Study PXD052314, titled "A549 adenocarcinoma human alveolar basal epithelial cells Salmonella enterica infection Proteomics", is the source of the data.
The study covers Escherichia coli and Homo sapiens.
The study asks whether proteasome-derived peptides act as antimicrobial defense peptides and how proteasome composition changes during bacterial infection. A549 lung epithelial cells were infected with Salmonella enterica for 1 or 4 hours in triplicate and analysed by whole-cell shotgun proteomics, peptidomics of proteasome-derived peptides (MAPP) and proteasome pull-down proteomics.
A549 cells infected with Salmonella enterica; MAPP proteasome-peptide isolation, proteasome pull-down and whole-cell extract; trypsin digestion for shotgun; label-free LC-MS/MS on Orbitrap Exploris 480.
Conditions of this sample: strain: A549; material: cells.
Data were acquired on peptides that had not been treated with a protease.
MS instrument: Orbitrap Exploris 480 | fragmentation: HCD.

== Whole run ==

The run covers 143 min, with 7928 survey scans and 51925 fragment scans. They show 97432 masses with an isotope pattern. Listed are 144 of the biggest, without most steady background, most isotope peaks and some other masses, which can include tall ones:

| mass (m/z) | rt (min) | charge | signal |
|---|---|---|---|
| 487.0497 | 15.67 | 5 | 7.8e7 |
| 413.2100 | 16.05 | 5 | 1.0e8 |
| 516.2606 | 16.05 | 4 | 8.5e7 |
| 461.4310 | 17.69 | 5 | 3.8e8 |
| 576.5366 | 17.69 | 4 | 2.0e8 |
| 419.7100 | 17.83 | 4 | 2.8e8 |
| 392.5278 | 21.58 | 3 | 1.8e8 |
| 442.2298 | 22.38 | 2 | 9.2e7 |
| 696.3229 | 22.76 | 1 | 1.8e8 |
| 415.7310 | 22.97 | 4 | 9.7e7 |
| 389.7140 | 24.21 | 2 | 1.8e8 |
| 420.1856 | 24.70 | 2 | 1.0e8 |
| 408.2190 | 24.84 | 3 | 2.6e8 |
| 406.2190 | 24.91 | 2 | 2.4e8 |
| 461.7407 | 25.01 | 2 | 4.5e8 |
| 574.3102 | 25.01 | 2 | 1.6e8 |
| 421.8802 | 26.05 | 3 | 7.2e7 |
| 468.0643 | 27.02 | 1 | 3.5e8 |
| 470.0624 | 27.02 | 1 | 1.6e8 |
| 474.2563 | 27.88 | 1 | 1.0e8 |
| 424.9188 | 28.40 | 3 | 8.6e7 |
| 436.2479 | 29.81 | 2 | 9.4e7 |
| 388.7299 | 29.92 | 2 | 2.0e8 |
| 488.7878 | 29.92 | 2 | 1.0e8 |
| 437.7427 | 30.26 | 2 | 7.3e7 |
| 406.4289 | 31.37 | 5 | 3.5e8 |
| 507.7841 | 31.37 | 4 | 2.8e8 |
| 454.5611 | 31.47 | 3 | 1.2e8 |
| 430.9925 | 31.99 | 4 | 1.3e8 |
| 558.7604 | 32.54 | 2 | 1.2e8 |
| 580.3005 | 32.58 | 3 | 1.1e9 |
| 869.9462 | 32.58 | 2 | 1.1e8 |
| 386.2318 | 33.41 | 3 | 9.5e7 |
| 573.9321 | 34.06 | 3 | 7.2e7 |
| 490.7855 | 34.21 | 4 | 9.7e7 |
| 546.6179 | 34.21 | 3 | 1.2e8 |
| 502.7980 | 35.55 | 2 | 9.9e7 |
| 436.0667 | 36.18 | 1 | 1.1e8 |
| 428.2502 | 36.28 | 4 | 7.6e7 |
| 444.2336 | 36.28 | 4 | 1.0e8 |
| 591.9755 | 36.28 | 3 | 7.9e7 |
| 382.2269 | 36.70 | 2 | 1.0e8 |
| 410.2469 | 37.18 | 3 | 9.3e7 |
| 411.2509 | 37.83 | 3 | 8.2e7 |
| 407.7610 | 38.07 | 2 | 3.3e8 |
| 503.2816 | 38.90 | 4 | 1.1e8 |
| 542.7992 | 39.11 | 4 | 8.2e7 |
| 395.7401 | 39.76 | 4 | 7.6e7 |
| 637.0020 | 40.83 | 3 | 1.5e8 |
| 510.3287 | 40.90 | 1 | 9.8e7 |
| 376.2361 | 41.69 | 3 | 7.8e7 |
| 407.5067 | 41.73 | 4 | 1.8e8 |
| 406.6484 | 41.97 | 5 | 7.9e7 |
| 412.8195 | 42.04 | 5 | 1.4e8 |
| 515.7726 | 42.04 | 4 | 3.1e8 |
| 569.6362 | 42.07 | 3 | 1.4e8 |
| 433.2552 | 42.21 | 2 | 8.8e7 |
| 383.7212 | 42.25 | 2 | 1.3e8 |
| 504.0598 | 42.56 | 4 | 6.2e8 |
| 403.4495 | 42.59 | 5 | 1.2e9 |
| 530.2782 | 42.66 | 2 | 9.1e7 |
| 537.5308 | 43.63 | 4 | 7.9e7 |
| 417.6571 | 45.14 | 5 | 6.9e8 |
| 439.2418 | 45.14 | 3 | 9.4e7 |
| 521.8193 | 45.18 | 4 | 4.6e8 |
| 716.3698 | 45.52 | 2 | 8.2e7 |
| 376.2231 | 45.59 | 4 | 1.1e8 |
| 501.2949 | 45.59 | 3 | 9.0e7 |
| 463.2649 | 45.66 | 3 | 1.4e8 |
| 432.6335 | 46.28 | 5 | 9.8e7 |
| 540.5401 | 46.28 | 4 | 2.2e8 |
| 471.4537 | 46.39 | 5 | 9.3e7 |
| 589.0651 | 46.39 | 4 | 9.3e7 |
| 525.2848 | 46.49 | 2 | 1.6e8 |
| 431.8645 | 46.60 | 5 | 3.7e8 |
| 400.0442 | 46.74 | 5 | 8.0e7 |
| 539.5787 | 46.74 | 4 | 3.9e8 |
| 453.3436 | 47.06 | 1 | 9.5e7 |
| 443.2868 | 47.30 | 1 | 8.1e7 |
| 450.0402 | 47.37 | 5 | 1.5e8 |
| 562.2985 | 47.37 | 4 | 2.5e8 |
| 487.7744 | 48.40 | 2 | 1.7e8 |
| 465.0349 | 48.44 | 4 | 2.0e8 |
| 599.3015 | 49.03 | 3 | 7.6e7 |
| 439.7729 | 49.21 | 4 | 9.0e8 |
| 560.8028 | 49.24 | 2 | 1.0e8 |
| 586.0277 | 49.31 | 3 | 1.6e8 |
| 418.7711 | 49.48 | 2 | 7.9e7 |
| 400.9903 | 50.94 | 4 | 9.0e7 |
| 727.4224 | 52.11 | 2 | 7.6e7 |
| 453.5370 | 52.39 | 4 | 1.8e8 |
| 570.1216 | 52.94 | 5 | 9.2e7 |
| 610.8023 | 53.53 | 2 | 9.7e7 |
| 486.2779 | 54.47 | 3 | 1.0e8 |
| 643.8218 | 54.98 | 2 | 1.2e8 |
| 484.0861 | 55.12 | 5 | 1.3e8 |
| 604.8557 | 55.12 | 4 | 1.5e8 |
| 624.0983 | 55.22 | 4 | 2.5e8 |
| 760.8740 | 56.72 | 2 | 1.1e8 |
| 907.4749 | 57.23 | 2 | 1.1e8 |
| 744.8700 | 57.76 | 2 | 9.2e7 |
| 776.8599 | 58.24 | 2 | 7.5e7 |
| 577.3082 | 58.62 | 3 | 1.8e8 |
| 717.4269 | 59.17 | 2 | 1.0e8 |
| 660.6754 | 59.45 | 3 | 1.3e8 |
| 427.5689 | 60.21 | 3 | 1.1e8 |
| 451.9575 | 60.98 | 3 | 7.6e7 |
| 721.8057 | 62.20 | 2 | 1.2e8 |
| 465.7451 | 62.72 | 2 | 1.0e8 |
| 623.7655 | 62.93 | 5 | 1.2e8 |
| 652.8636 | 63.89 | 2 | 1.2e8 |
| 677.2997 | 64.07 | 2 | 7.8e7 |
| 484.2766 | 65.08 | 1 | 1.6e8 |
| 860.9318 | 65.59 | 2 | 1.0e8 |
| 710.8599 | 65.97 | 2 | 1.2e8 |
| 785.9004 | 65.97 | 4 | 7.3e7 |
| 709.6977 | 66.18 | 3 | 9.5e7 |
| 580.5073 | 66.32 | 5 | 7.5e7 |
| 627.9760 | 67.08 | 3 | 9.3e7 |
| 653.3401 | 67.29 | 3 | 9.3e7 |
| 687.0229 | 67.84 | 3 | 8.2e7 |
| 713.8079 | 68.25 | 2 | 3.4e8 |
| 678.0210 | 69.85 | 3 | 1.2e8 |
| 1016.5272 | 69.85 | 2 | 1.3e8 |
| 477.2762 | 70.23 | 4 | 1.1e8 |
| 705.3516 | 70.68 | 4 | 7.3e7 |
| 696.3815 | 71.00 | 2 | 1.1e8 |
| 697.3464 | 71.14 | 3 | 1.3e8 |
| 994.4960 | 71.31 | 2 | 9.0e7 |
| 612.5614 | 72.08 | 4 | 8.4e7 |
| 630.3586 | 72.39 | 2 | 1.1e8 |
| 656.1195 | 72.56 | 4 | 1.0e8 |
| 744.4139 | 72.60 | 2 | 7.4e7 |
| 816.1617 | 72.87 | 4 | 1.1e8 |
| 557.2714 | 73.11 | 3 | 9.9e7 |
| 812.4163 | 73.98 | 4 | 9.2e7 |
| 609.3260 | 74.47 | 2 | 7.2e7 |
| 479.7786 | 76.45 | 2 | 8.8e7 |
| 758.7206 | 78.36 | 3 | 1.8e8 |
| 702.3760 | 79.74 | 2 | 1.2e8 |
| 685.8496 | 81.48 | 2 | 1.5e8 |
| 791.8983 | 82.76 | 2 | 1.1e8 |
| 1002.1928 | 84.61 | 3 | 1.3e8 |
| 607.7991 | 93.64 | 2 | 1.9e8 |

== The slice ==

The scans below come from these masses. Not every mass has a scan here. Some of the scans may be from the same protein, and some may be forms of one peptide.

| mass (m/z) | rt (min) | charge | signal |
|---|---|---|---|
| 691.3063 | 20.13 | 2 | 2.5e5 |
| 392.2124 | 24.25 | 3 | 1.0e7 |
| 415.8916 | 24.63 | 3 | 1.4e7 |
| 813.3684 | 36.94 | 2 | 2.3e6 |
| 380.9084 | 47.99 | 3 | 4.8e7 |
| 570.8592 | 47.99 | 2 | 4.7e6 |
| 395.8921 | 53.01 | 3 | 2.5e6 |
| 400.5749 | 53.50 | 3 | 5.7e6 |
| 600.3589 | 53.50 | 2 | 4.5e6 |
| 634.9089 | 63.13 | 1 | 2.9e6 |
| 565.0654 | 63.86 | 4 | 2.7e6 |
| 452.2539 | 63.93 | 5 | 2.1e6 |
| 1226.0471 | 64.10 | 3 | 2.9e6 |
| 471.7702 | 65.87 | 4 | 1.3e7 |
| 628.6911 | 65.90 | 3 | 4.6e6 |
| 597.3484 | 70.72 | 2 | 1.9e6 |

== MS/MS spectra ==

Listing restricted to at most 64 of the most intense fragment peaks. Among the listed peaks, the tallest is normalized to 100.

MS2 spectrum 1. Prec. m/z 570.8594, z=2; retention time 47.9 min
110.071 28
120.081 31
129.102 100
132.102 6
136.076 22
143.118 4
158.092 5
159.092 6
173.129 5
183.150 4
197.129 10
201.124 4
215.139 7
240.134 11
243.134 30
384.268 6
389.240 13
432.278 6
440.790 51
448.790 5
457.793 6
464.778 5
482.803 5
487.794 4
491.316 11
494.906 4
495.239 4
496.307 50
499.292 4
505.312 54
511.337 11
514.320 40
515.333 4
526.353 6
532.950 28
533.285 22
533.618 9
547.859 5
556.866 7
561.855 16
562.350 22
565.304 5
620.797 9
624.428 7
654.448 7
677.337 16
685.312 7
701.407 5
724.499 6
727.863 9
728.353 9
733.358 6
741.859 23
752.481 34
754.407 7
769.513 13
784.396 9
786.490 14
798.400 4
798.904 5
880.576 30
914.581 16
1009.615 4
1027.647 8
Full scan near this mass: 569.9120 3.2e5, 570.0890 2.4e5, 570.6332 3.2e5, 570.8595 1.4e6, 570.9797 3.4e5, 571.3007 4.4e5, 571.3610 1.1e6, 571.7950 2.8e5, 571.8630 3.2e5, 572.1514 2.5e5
Possible identities: {"[Acetyl]-ALKRIQKEL": 0.99}
Protein: Ubiquitin-conjugating enzyme E2 D1 (UBE2D1, P51668) (or a close relative)
Identified fragments:
110.071 28 ?
120.081 31 ?
129.102 100 ?
132.102 6 y1
136.076 22 ?
143.118 4 ?
158.092 5 ?
159.092 6 ?
173.129 5 ?
183.150 4 ?
197.129 10 ?
201.124 4 ?
215.139 7 ?
240.134 11 ?
243.134 30 y2-H2O
384.268 6 ?
389.240 13 y3
432.278 6 b7-NH3^2+
440.790 51 b7^2+
448.790 5 y7-H2O^2+
457.793 6 y7^2+
464.778 5 ?
482.803 5 ?
487.794 4 ?
491.316 11 ?
494.906 4 ?
495.239 4 ?
496.307 50 b8-H2O^2+
499.292 4 y4-H2O
505.312 54 b8^2+
511.337 11 b4
514.320 40 ?
515.333 4 ?
526.353 6 ?
532.950 28 ?
533.285 22 ?
533.618 9 ?
547.859 5 ?
556.866 7 ?
561.855 16 p-H2O^2+
562.350 22 p-NH3^2+
565.304 5 ?
620.797 9 ?
624.428 7 ?
654.448 7 ?
677.337 16 ?
685.312 7 ?
701.407 5 ?
724.499 6 ?
727.863 9 ?
728.353 9 ?
733.358 6 ?
741.859 23 ?
752.481 34 b6
754.407 7 ?
769.513 13 ?
784.396 9 ?
786.490 14 y6
798.400 4 ?
798.904 5 ?
880.576 30 b7
914.581 16 y7
1009.615 4 b8
1027.647 8 ?

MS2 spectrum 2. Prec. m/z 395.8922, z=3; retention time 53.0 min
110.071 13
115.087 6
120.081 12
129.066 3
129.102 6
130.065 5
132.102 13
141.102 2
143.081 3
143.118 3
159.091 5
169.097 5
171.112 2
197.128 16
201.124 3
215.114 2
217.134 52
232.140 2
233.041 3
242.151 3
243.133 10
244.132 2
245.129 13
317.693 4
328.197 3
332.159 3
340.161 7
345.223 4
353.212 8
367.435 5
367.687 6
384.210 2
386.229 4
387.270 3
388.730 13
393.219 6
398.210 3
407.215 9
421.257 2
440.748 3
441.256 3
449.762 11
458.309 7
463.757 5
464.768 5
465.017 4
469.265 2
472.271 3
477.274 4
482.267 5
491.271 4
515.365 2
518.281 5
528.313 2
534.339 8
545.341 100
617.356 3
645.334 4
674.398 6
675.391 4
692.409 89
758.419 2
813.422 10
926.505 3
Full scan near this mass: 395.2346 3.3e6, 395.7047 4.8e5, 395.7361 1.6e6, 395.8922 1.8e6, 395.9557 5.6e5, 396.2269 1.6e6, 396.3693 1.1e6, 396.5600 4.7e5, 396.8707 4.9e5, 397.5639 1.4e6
Possible identities: {"GLAAAFNAPLAGI": 0.90}
Protein: H(+)/Cl(-) exchange transporter ClcA (clcA, P58244, Escherichia coli)
Identified fragments:
110.071 13 ?
115.087 6 ?
120.081 12 immonium F
129.066 3 ?
129.102 6 ?
130.065 5 ?
132.102 13 y1
141.102 2 ?
143.081 3 ?
143.118 3 a2
159.091 5 ?
169.097 5 ?
171.112 2 b2
197.128 16 ?
201.124 3 ?
215.114 2 ?
217.134 52 ?
232.140 2 ?
233.041 3 ?
242.151 3 b3
243.133 10 ?
244.132 2 ?
245.129 13 ?
317.693 4 ?
328.197 3 ?
332.159 3 ?
340.161 7 ?
345.223 4 ?
353.212 8 ?
367.435 5 ?
367.687 6 ?
384.210 2 ?
386.229 4 ?
387.270 3 ?
388.730 13 ?
393.219 6 ?
398.210 3 ?
407.215 9 ?
421.257 2 ?
440.748 3 ?
441.256 3 ?
449.762 11 ?
458.309 7 ?
463.757 5 ?
464.768 5 ?
465.017 4 ?
469.265 2 ?
472.271 3 ?
477.274 4 ?
482.267 5 ?
491.271 4 ?
515.365 2 ?
518.281 5 ?
528.313 2 ?
534.339 8 ?
545.341 100 ?
617.356 3 ?
645.334 4 b7
674.398 6 ?
675.391 4 ?
692.409 89 ?
758.419 2 ?
813.422 10 b9
926.505 3 b10

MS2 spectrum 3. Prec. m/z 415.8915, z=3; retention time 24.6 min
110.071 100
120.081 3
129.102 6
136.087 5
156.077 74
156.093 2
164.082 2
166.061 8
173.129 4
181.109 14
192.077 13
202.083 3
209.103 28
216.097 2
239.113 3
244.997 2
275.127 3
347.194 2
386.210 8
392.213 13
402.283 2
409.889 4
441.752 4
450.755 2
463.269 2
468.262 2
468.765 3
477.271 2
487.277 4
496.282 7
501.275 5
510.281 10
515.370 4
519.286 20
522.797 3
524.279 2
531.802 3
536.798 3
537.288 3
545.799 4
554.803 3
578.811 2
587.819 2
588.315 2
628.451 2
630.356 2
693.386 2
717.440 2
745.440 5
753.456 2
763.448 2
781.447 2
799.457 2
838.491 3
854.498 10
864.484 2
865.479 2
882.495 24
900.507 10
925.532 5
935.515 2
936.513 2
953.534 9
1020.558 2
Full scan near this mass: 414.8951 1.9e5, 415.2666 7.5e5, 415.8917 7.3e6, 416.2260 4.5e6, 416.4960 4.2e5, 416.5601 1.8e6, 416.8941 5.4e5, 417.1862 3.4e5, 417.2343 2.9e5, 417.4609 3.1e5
Possible identities: {"AHTNLRLFHH": 0.99}
Protein: Bifunctional purine biosynthesis protein ATIC (ATIC, P31939)
Identified fragments:
110.071 100 immonium H
120.081 3 immonium F
129.102 6 ?
136.087 5 ?
156.077 74 y1
156.093 2 ?
164.082 2 ?
166.061 8 ?
173.129 4 ?
181.109 14 a2
192.077 13 ?
202.083 3 ?
209.103 28 b2
216.097 2 internal-TN
239.113 3 internal-HT
244.997 2 ?
275.127 3 y2-H2O
347.194 2 b6^2+
386.210 8 ?
392.213 13 y9^3+
402.283 2 ?
409.889 4 p-H2O^3+
441.752 4 ?
450.755 2 ?
463.269 2 ?
468.262 2 b8-H2O^2+
468.765 3 y7^2+
477.271 2 b8^2+
487.277 4 ?
496.282 7 ?
501.275 5 ?
510.281 10 y8-H2O^2+
515.370 4 ?
519.286 20 y8^2+
522.797 3 ?
524.279 2 ?
531.802 3 ?
536.798 3 b9-H2O^2+
537.288 3 b5
545.799 4 b9^2+
554.803 3 ?
578.811 2 y9-H2O^2+
587.819 2 y9^2+
588.315 2 y9^2+ M+1
628.451 2 ?
630.356 2 ?
693.386 2 b6
717.440 2 ?
745.440 5 ?
753.456 2 ?
763.448 2 ?
781.447 2 ?
799.457 2 ?
838.491 3 ?
854.498 10 ?
864.484 2 ?
865.479 2 ?
882.495 24 ?
900.507 10 ?
925.532 5 a8
935.515 2 b8-H2O
936.513 2 y7
953.534 9 b8
1020.558 2 ?

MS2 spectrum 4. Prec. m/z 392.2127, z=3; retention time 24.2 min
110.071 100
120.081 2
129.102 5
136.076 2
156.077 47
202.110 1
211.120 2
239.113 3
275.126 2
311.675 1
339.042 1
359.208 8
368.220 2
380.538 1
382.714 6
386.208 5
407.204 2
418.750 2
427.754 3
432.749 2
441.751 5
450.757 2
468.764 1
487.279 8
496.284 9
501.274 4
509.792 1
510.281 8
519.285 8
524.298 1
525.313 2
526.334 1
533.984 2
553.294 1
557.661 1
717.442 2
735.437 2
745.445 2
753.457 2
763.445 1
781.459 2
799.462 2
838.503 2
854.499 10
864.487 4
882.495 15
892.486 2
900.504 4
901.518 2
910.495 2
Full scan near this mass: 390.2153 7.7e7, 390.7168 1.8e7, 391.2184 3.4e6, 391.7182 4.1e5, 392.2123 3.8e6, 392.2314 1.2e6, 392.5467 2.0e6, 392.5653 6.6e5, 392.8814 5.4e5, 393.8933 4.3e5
Against scan 3, this peptide measures about 71.04 Da lighter. Recurring here: that scan's y1, y7^2+ and y8^2+. Shifted by that mass, divided by the ion's charge: that scan's b6^2+ to 311.675 (b5^2+ here), b8 to 882.495 (b7 here), b8^2+ to 441.751 (b7^2+ here), b9^2+ to 510.281 (b8^2+ here).
Possible identities: {"HTNLRLFHH": 0.99}
Protein: Bifunctional purine biosynthesis protein ATIC (ATIC, P31939)
Identified fragments:
110.071 100 immonium H
120.081 2 immonium F
129.102 5 ?
136.076 2 ?
156.077 47 y1
202.110 1 ?
211.120 2 a2
239.113 3 b2
275.126 2 y2-H2O
311.675 1 b5^2+
339.042 1 ?
359.208 8 b6-H2O^2+
368.220 2 b6^2+
380.538 1 ?
382.714 6 ?
386.208 5 p-H2O^3+
407.204 2 ?
418.750 2 ?
427.754 3 ?
432.749 2 b7-H2O^2+
441.751 5 b7^2+
450.757 2 ?
468.764 1 y7^2+
487.279 8 ?
496.284 9 ?
501.274 4 b8-H2O^2+
509.792 1 ?
510.281 8 b8^2+
519.285 8 y8^2+
524.298 1 ?
525.313 2 ?
526.334 1 ?
533.984 2 ?
553.294 1 y4
557.661 1 ?
717.442 2 ?
735.437 2 b6
745.445 2 ?
753.457 2 ?
763.445 1 ?
781.459 2 ?
799.462 2 ?
838.503 2 ?
854.499 10 a7
864.487 4 b7-H2O
882.495 15 b7
892.486 2 ?
900.504 4 ?
901.518 2 ?
910.495 2 ?

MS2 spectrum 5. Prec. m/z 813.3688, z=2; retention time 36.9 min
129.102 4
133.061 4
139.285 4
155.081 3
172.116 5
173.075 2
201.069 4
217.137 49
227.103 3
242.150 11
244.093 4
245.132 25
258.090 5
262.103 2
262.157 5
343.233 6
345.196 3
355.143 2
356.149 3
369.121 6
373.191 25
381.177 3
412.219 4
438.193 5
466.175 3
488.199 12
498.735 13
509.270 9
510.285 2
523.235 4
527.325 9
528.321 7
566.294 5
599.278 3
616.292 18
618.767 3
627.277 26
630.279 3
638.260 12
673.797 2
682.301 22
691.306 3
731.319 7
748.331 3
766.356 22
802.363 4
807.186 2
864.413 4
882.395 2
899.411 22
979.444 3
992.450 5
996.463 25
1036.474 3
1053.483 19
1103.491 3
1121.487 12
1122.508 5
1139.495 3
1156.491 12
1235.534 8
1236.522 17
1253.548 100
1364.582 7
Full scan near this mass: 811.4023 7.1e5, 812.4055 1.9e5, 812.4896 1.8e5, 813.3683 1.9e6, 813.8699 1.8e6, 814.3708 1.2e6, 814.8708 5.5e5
Possible identities: {"MLQPCGPPADKPEEN": 0.99}
Protein: Splicing factor 3B subunit 5 (SF3B5, Q9BWJ5)
Identified fragments:
129.102 4 ?
133.061 4 y1
139.285 4 ?
155.081 3 internal-GP
172.116 5 ?
173.075 2 internal-PC-CO
201.069 4 internal-PC
217.137 49 a2
227.103 3 internal-PE
242.150 11 internal-LQ
244.093 4 y2-H2O
245.132 25 b2
258.090 5 internal-PCG
262.103 2 y2
262.157 5 ?
343.233 6 ?
345.196 3 a3
355.143 2 internal-PCGP
356.149 3 ?
369.121 6 ?
373.191 25 b3
381.177 3 internal-PPAD
412.219 4 internal-PADK
438.193 5 ?
466.175 3 ?
488.199 12 y4
498.735 13 y9^2+
509.270 9 internal-PPADK
510.285 2 ?
523.235 4 internal-PCGPPA
527.325 9 ?
528.321 7 ?
566.294 5 ?
599.278 3 ?
616.292 18 y5
618.767 3 y12-NH3^2+
627.277 26 y12^2+
630.279 3 b6
638.260 12 ?
673.797 2 ?
682.301 22 y13-H2O^2+
691.306 3 y13^2+
731.319 7 y6
748.331 3 ?
766.356 22 ?
802.363 4 y7
807.186 2 ?
864.413 4 ?
882.395 2 ?
899.411 22 y8
979.444 3 y9-NH3
992.450 5 ?
996.463 25 y9
1036.474 3 ?
1053.483 19 y10
1103.491 3 ?
1121.487 12 ?
1122.508 5 ?
1139.495 3 ?
1156.491 12 y11
1235.534 8 y12-H2O
1236.522 17 y12-NH3
1253.548 100 y12
1364.582 7 y13-NH3

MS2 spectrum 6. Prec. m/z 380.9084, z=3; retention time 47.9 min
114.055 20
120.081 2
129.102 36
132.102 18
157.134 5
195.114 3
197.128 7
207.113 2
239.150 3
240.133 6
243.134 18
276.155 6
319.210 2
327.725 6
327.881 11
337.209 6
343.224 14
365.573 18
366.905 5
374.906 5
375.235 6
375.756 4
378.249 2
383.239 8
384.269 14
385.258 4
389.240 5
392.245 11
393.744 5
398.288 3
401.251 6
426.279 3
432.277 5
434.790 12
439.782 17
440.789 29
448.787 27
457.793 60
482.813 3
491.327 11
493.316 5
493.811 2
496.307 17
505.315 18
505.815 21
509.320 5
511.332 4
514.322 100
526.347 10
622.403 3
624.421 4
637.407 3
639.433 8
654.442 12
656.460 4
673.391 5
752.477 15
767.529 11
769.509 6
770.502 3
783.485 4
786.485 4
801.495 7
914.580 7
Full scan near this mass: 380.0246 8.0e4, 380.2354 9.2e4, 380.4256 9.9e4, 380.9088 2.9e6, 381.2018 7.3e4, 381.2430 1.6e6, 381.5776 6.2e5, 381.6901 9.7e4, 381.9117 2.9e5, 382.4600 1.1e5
Same neutral mass as scan 1, at another charge and at about the same time. Shared peaks include that scan's b6, b7^2+, b8^2+, y1, y3, y6, y7 and y7^2+.
Possible identities: {"[Acetyl]-ALKRIQKEL": 0.99}
Protein: Ubiquitin-conjugating enzyme E2 D1 (UBE2D1, P51668) (or a close relative)
Identified fragments:
114.055 20 b1
120.081 2 ?
129.102 36 ?
132.102 18 y1
157.134 5 ?
195.114 3 ?
197.128 7 ?
207.113 2 ?
239.150 3 ?
240.133 6 ?
243.134 18 y2-H2O
276.155 6 ?
319.210 2 ?
327.725 6 ?
327.881 11 ?
337.209 6 ?
343.224 14 y8^3+
365.573 18 ?
366.905 5 ?
374.906 5 p-H2O^3+
375.235 6 p-NH3^3+
375.756 4 ?
378.249 2 ?
383.239 8 ?
384.269 14 ?
385.258 4 ?
389.240 5 y3
392.245 11 ?
393.744 5 y6^2+
398.288 3 internal-LKR
401.251 6 ?
426.279 3 ?
432.277 5 b7-NH3^2+
434.790 12 ?
439.782 17 ?
440.789 29 b7^2+
448.787 27 y7-H2O^2+
457.793 60 y7^2+
482.813 3 ?
491.327 11 ?
493.316 5 ?
493.811 2 ?
496.307 17 b8-H2O^2+
505.315 18 b8^2+
505.815 21 y8-NH3^2+
509.320 5 ?
511.332 4 b4
514.322 100 ?
526.347 10 internal-KRIQ
622.403 3 ?
624.421 4 b5
637.407 3 ?
639.433 8 ?
654.442 12 ?
656.460 4 ?
673.391 5 ?
752.477 15 b6
767.529 11 ?
769.509 6 ?
770.502 3 ?
783.485 4 ?
786.485 4 y6
801.495 7 ?
914.580 7 y7

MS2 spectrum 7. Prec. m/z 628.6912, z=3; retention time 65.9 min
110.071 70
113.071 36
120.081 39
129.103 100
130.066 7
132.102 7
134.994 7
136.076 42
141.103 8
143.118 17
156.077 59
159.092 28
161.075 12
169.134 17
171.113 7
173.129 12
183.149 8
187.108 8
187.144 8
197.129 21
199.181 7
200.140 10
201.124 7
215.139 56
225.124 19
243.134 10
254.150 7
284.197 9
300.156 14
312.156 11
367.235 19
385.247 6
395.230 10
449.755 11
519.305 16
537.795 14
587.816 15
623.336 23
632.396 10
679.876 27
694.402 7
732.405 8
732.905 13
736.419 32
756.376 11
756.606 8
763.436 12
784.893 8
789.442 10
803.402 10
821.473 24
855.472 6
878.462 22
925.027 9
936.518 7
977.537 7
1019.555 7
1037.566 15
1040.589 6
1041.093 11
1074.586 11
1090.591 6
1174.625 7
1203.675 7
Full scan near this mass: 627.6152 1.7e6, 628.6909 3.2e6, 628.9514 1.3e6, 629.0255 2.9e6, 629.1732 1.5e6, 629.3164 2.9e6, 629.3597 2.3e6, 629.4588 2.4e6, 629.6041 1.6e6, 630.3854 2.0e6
Compared with scan 3, the neutral mass is about 638.40 Da heavier. The peaks in common include that scan's y1, y7 and y9^2+.
Possible identities: {"ELGIILAHTNLRLFHH": 0.99}
Protein: Bifunctional purine biosynthesis protein ATIC (ATIC, P31939)
Identified fragments:
110.071 70 immonium H
113.071 36 ?
120.081 39 immonium F
129.103 100 ?
130.066 7 ?
132.102 7 ?
134.994 7 ?
136.076 42 ?
141.103 8 ?
143.118 17 internal-LG-CO
156.077 59 y1
159.092 28 ?
161.075 12 ?
169.134 17 ?
171.113 7 internal-LG
173.129 12 ?
183.149 8 ?
187.108 8 ?
187.144 8 ?
197.129 21 ?
199.181 7 ?
200.140 10 ?
201.124 7 ?
215.139 56 a2
225.124 19 b2-H2O
243.134 10 b2
254.150 7 ?
284.197 9 internal-LGI
300.156 14 b3
312.156 11 ?
367.235 19 ?
385.247 6 ?
395.230 10 b4-H2O
449.755 11 ?
519.305 16 ?
537.795 14 ?
587.816 15 y9^2+
623.336 23 y10^2+
632.396 10 ?
679.876 27 y11^2+
694.402 7 ?
732.405 8 ?
732.905 13 ?
736.419 32 y12^2+
756.376 11 ?
756.606 8 ?
763.436 12 ?
784.893 8 ?
789.442 10 ?
803.402 10 ?
821.473 24 y14^2+
855.472 6 ?
878.462 22 ?
925.027 9 ?
936.518 7 y7
977.537 7 ?
1019.555 7 y8-H2O
1037.566 15 y8
1040.589 6 ?
1041.093 11 ?
1074.586 11 ?
1090.591 6 ?
1174.625 7 y9
1203.675 7 ?

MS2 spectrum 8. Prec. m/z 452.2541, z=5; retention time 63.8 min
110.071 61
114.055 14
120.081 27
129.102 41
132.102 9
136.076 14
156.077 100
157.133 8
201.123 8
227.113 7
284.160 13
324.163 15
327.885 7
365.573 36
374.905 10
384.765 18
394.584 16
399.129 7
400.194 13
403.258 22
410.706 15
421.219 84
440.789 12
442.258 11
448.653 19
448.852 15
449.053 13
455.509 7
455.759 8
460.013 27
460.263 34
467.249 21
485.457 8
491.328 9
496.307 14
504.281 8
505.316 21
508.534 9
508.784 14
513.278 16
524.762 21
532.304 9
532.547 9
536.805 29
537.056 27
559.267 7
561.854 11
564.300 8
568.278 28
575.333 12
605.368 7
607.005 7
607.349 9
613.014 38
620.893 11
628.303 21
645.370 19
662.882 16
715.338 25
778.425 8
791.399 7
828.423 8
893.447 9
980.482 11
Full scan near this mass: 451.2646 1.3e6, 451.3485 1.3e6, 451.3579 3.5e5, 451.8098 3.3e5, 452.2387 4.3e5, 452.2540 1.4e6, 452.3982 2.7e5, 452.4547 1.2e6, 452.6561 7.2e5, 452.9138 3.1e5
Against scan 6, this peptide measures about 1116.53 Da heavier. Shared peaks include that scan's b1, b7^2+ and b8^2+.
Possible identities: {"[Acetyl]-ALKRIQKELSDLQRDPPAH": 0.99}
Protein: Ubiquitin-conjugating enzyme E2 D1 (UBE2D1, P51668)
Identified fragments:
110.071 61 immonium H
114.055 14 b1
120.081 27 ?
129.102 41 ?
132.102 9 ?
136.076 14 ?
156.077 100 y1
157.133 8 ?
201.123 8 internal-LS
227.113 7 y2
284.160 13 ?
324.163 15 y3
327.885 7 ?
365.573 36 ?
374.905 10 b9^3+
384.765 18 ?
394.584 16 ?
399.129 7 ?
400.194 13 internal-QRD
403.258 22 ?
410.706 15 y7^2+
421.219 84 y4
440.789 12 b7^2+
442.258 11 b11^3+
448.653 19 p-H2O^5+
448.852 15 p-NH3^5+
449.053 13 p-NH3^5+ M+1
455.509 7 ?
455.759 8 ?
460.013 27 ?
460.263 34 ?
467.249 21 y8^2+
485.457 8 ?
491.328 9 ?
496.307 14 b8-H2O^2+
504.281 8 ?
505.316 21 b8^2+
508.534 9 ?
508.784 14 ?
513.278 16 internal-DLQR
524.762 21 y9^2+
532.304 9 ?
532.547 9 ?
536.805 29 ?
537.056 27 ?
559.267 7 y10-H2O^2+
561.854 11 b9^2+
564.300 8 ?
568.278 28 y10^2+
575.333 12 ?
605.368 7 b10^2+
607.005 7 ?
607.349 9 ?
613.014 38 b15^3+
620.893 11 ?
628.303 21 ?
645.370 19 b16^3+
662.882 16 b11^2+
715.338 25 ?
778.425 8 ?
791.399 7 ?
828.423 8 ?
893.447 9 ?
980.482 11 ?

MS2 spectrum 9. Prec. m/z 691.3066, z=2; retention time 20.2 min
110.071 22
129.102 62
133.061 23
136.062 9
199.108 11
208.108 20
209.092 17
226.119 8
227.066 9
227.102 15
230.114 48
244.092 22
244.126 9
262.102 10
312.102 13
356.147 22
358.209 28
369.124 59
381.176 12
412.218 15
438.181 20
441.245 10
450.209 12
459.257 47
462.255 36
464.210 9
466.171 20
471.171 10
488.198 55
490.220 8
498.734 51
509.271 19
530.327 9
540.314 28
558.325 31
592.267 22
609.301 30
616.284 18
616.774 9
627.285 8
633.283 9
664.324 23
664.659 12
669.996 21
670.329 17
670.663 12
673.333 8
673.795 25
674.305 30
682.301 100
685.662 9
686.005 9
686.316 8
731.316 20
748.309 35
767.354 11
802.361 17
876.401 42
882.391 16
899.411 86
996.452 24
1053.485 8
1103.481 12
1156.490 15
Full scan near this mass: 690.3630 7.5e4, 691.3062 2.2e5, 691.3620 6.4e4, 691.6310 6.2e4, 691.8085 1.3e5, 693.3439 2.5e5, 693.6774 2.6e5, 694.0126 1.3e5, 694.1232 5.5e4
Relative to scan 5, this peptide measures about 244.12 Da lighter. Recurring here: scan 5's y6, y7, y8, y9, y9^2+, y10, y11 and y12^2+.
Possible identities: {"QPCGPPADKPEEN": 0.99}
Protein: Splicing factor 3B subunit 5 (SF3B5, Q9BWJ5)
Identified fragments:
110.071 22 ?
129.102 62 ?
133.061 23 y1
136.062 9 ?
199.108 11 internal-PE-CO
208.108 20 b2-H2O
209.092 17 b2-NH3
226.119 8 b2
227.066 9 ?
227.102 15 internal-PE
230.114 48 ?
244.092 22 y2-H2O
244.126 9 ?
262.102 10 y2
312.102 13 b3-NH3
356.147 22 internal-PEE
358.209 28 ?
369.124 59 b4-NH3
381.176 12 internal-PPAD
412.218 15 internal-PADK
438.181 20 ?
441.245 10 ?
450.209 12 y8^2+
459.257 47 ?
462.255 36 ?
464.210 9 ?
466.171 20 b5-NH3
471.171 10 y4-NH3
488.198 55 y4
490.220 8 y9-NH3^2+
498.734 51 y9^2+
509.271 19 internal-PPADK
530.327 9 ?
540.314 28 ?
558.325 31 ?
592.267 22 ?
609.301 30 ?
616.284 18 y5
616.774 9 b12-NH3^2+
627.285 8 y12^2+
633.283 9 b7-H2O
664.324 23 ?
664.659 12 ?
669.996 21 ?
670.329 17 ?
670.663 12 ?
673.333 8 ?
673.795 25 ?
674.305 30 ?
682.301 100 p-H2O^2+
685.662 9 ?
686.005 9 ?
686.316 8 ?
731.316 20 y6
748.309 35 b8-H2O
767.354 11 ?
802.361 17 y7
876.401 42 b9-H2O
882.391 16 y8-NH3
899.411 86 y8
996.452 24 y9
1053.485 8 y10
1103.481 12 b11-NH3
1156.490 15 y11

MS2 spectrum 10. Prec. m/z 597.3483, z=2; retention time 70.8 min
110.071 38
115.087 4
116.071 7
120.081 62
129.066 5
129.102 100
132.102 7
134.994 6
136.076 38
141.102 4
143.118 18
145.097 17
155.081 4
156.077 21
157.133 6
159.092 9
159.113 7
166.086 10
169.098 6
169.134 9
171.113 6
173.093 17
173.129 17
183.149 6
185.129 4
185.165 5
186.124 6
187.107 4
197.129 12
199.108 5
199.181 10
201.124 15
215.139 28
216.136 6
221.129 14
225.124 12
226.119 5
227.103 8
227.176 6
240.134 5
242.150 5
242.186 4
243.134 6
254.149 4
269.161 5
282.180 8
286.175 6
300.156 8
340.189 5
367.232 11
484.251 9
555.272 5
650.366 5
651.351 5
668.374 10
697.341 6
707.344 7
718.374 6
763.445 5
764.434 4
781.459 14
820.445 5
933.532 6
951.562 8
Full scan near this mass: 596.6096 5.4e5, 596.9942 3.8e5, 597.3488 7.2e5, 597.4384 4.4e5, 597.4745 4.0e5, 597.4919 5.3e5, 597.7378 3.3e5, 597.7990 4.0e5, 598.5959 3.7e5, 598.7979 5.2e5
Relative to scan 7, the neutral mass is about 690.37 Da lighter. The peaks in common include that scan's b2 and b3. Moved by the same mass: scan 7's y9 to 484.251 (y4 here).
Possible identities: {"ELGIILAHTNL": 0.99}
Protein: Bifunctional purine biosynthesis protein ATIC (ATIC, P31939)
Identified fragments:
110.071 38 immonium H
115.087 4 ?
116.071 7 ?
120.081 62 ?
129.066 5 ?
129.102 100 ?
132.102 7 y1
134.994 6 ?
136.076 38 ?
141.102 4 ?
143.118 18 ?
145.097 17 ?
155.081 4 ?
156.077 21 ?
157.133 6 ?
159.092 9 ?
159.113 7 ?
166.086 10 ?
169.098 6 ?
169.134 9 ?
171.113 6 ?
173.093 17 ?
173.129 17 ?
183.149 6 ?
185.129 4 ?
185.165 5 ?
186.124 6 ?
187.107 4 ?
197.129 12 ?
199.108 5 ?
199.181 10 ?
201.124 15 ?
215.139 28 a2
216.136 6 ?
221.129 14 ?
225.124 12 b2-H2O
226.119 5 ?
227.103 8 ?
227.176 6 ?
240.134 5 ?
242.150 5 ?
242.186 4 ?
243.134 6 b2
254.149 4 ?
269.161 5 ?
282.180 8 ?
286.175 6 ?
300.156 8 b3
340.189 5 ?
367.232 11 ?
484.251 9 y4
555.272 5 ?
650.366 5 y6-H2O
651.351 5 y6-NH3
668.374 10 y6
697.341 6 ?
707.344 7 ?
718.374 6 ?
763.445 5 y7-H2O
764.434 4 y7-NH3
781.459 14 y7
820.445 5 ?
933.532 6 ?
951.562 8 y9

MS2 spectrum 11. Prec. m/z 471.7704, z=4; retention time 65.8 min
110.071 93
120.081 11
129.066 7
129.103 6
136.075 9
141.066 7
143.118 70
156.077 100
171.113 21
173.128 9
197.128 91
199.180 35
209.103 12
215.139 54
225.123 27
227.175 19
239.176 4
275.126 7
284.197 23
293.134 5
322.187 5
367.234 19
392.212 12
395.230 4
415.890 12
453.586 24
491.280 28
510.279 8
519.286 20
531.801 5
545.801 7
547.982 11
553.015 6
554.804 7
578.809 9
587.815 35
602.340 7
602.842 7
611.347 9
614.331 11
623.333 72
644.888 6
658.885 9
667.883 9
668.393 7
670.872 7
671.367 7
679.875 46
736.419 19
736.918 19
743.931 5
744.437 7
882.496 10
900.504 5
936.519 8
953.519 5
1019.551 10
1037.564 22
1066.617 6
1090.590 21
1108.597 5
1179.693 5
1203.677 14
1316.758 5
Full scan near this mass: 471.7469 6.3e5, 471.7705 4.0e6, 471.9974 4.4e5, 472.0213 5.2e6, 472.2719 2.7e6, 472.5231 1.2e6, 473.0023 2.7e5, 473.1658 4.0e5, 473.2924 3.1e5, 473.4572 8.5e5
Same neutral mass as scan 7, in a different charge state and at about the same time. Shared peaks include that scan's y1, y7, y8, y9^2+, y10^2+, y11^2+ and y12^2+.
Possible identities: {"ELGIILAHTNLRLFHH": 0.99}
Protein: Bifunctional purine biosynthesis protein ATIC (ATIC, P31939)
Identified fragments:
110.071 93 immonium H
120.081 11 immonium F
129.066 7 ?
129.103 6 ?
136.075 9 ?
141.066 7 ?
143.118 70 internal-LG-CO
156.077 100 y1
171.113 21 internal-LG
173.128 9 ?
197.128 91 ?
199.180 35 internal-II-CO
209.103 12 internal-AH
215.139 54 a2
225.123 27 b2-H2O
227.175 19 internal-II
239.176 4 ?
275.126 7 y2-H2O
284.197 23 internal-LGI
293.134 5 y2
322.187 5 internal-LAH
367.234 19 ?
392.212 12 y9^3+
395.230 4 b4-H2O
415.890 12 y10^3+
453.586 24 y11^3+
491.280 28 y12^3+
510.279 8 y8-H2O^2+
519.286 20 y8^2+
531.801 5 b10^2+
545.801 7 ?
547.982 11 y14^3+
553.015 6 ?
554.804 7 ?
578.809 9 y9-H2O^2+
587.815 35 y9^2+
602.340 7 ?
602.842 7 ?
611.347 9 ?
614.331 11 y10-H2O^2+
623.333 72 y10^2+
644.888 6 ?
658.885 9 ?
667.883 9 ?
668.393 7 ?
670.872 7 y11-H2O^2+
671.367 7 y11-NH3^2+
679.875 46 y11^2+
736.419 19 y12^2+
736.918 19 y12^2+ M+1
743.931 5 ?
744.437 7 ?
882.496 10 ?
900.504 5 ?
936.519 8 y7
953.519 5 ?
1019.551 10 y8-H2O
1037.564 22 y8
1066.617 6 ?
1090.590 21 ?
1108.597 5 ?
1179.693 5 ?
1203.677 14 ?
1316.758 5 ?

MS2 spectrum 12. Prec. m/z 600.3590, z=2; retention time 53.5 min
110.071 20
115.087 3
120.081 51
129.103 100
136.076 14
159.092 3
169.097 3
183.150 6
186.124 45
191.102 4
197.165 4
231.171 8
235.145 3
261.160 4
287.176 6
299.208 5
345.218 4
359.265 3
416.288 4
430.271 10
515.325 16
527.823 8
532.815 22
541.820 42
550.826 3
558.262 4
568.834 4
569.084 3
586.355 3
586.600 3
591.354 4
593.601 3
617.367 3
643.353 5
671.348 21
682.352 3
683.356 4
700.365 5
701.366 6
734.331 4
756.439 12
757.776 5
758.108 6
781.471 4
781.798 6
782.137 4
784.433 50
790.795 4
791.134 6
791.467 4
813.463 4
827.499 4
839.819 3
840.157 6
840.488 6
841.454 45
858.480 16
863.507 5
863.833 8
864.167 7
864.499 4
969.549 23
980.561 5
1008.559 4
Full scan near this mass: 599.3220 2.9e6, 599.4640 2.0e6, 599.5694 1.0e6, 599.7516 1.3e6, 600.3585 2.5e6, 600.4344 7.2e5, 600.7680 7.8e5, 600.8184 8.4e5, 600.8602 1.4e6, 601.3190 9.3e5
Possible identities: {"REQGSLLGKLV": 0.90}
Protein: Multifunctional protein CAD (CAD, P27708)
Identified fragments:
110.071 20 ?
115.087 3 ?
120.081 51 ?
129.103 100 ?
136.076 14 ?
159.092 3 ?
169.097 3 ?
183.150 6 ?
186.124 45 ?
191.102 4 ?
197.165 4 ?
231.171 8 y2
235.145 3 ?
261.160 4 ?
287.176 6 ?
299.208 5 internal-LGK
345.218 4 ?
359.265 3 y3
416.288 4 y4
430.271 10 ?
515.325 16 ?
527.823 8 ?
532.815 22 b10-H2O^2+
541.820 42 b10^2+
550.826 3 ?
558.262 4 b5
568.834 4 ?
569.084 3 ?
586.355 3 ?
586.600 3 ?
591.354 4 p-H2O^2+
593.601 3 ?
617.367 3 ?
643.353 5 a6
671.348 21 b6
682.352 3 ?
683.356 4 ?
700.365 5 ?
701.366 6 ?
734.331 4 ?
756.439 12 a7
757.776 5 ?
758.108 6 ?
781.471 4 ?
781.798 6 ?
782.137 4 ?
784.433 50 b7
790.795 4 ?
791.134 6 ?
791.467 4 ?
813.463 4 a8
827.499 4 ?
839.819 3 ?
840.157 6 ?
840.488 6 ?
841.454 45 b8
858.480 16 ?
863.507 5 ?
863.833 8 ?
864.167 7 ?
864.499 4 ?
969.549 23 b9
980.561 5 ?
1008.559 4 ?

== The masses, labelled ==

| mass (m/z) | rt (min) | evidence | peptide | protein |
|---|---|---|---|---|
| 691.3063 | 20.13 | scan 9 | QPCGPPADKPEEN | SF3B5 |
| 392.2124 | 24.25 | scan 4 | HTNLRLFHH | ATIC |
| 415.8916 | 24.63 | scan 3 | AHTNLRLFHH | ATIC |
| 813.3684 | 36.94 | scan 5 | MLQPCGPPADKPEEN | SF3B5 |
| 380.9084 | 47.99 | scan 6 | [Acetyl]-ALKRIQKEL | UBE2D1 (or a close relative) |
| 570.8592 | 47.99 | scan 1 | [Acetyl]-ALKRIQKEL | UBE2D1 (or a close relative) |
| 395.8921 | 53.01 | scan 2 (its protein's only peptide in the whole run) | GLAAAFNAPLAGI | clcA (rests on one peptide) |
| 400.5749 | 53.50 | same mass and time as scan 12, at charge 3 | REQGSLLGKLV | CAD |
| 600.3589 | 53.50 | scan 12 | REQGSLLGKLV | CAD |
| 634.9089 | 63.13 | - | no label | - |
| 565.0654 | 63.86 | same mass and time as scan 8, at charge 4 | [Acetyl]-ALKRIQKELSDLQRDPPAH | UBE2D1 |
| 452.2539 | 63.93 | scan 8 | [Acetyl]-ALKRIQKELSDLQRDPPAH | UBE2D1 |
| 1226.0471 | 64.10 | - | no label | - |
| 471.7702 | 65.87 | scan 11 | ELGIILAHTNLRLFHH | ATIC |
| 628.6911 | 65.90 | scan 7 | ELGIILAHTNLRLFHH | ATIC |
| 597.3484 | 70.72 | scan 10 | ELGIILAHTNL | ATIC |

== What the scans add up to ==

- Scans 1, 6 and 8: 2 peptides of Ubiquitin-conjugating enzyme E2 D1 (UBE2D1, P51668). These scans cover residues 2-20 of its 147 residues. 1 of the peptides could also come from a close relative.
- Scans 3, 4, 7, 10 and 11: 4 peptides of Bifunctional purine biosynthesis protein ATIC (ATIC, P31939). These scans cover residues 577-592 of its 592 residues.
- Scans 5 and 9: 2 peptides of Splicing factor 3B subunit 5 (SF3B5, Q9BWJ5). These scans cover residues 72-86 of its 86 residues.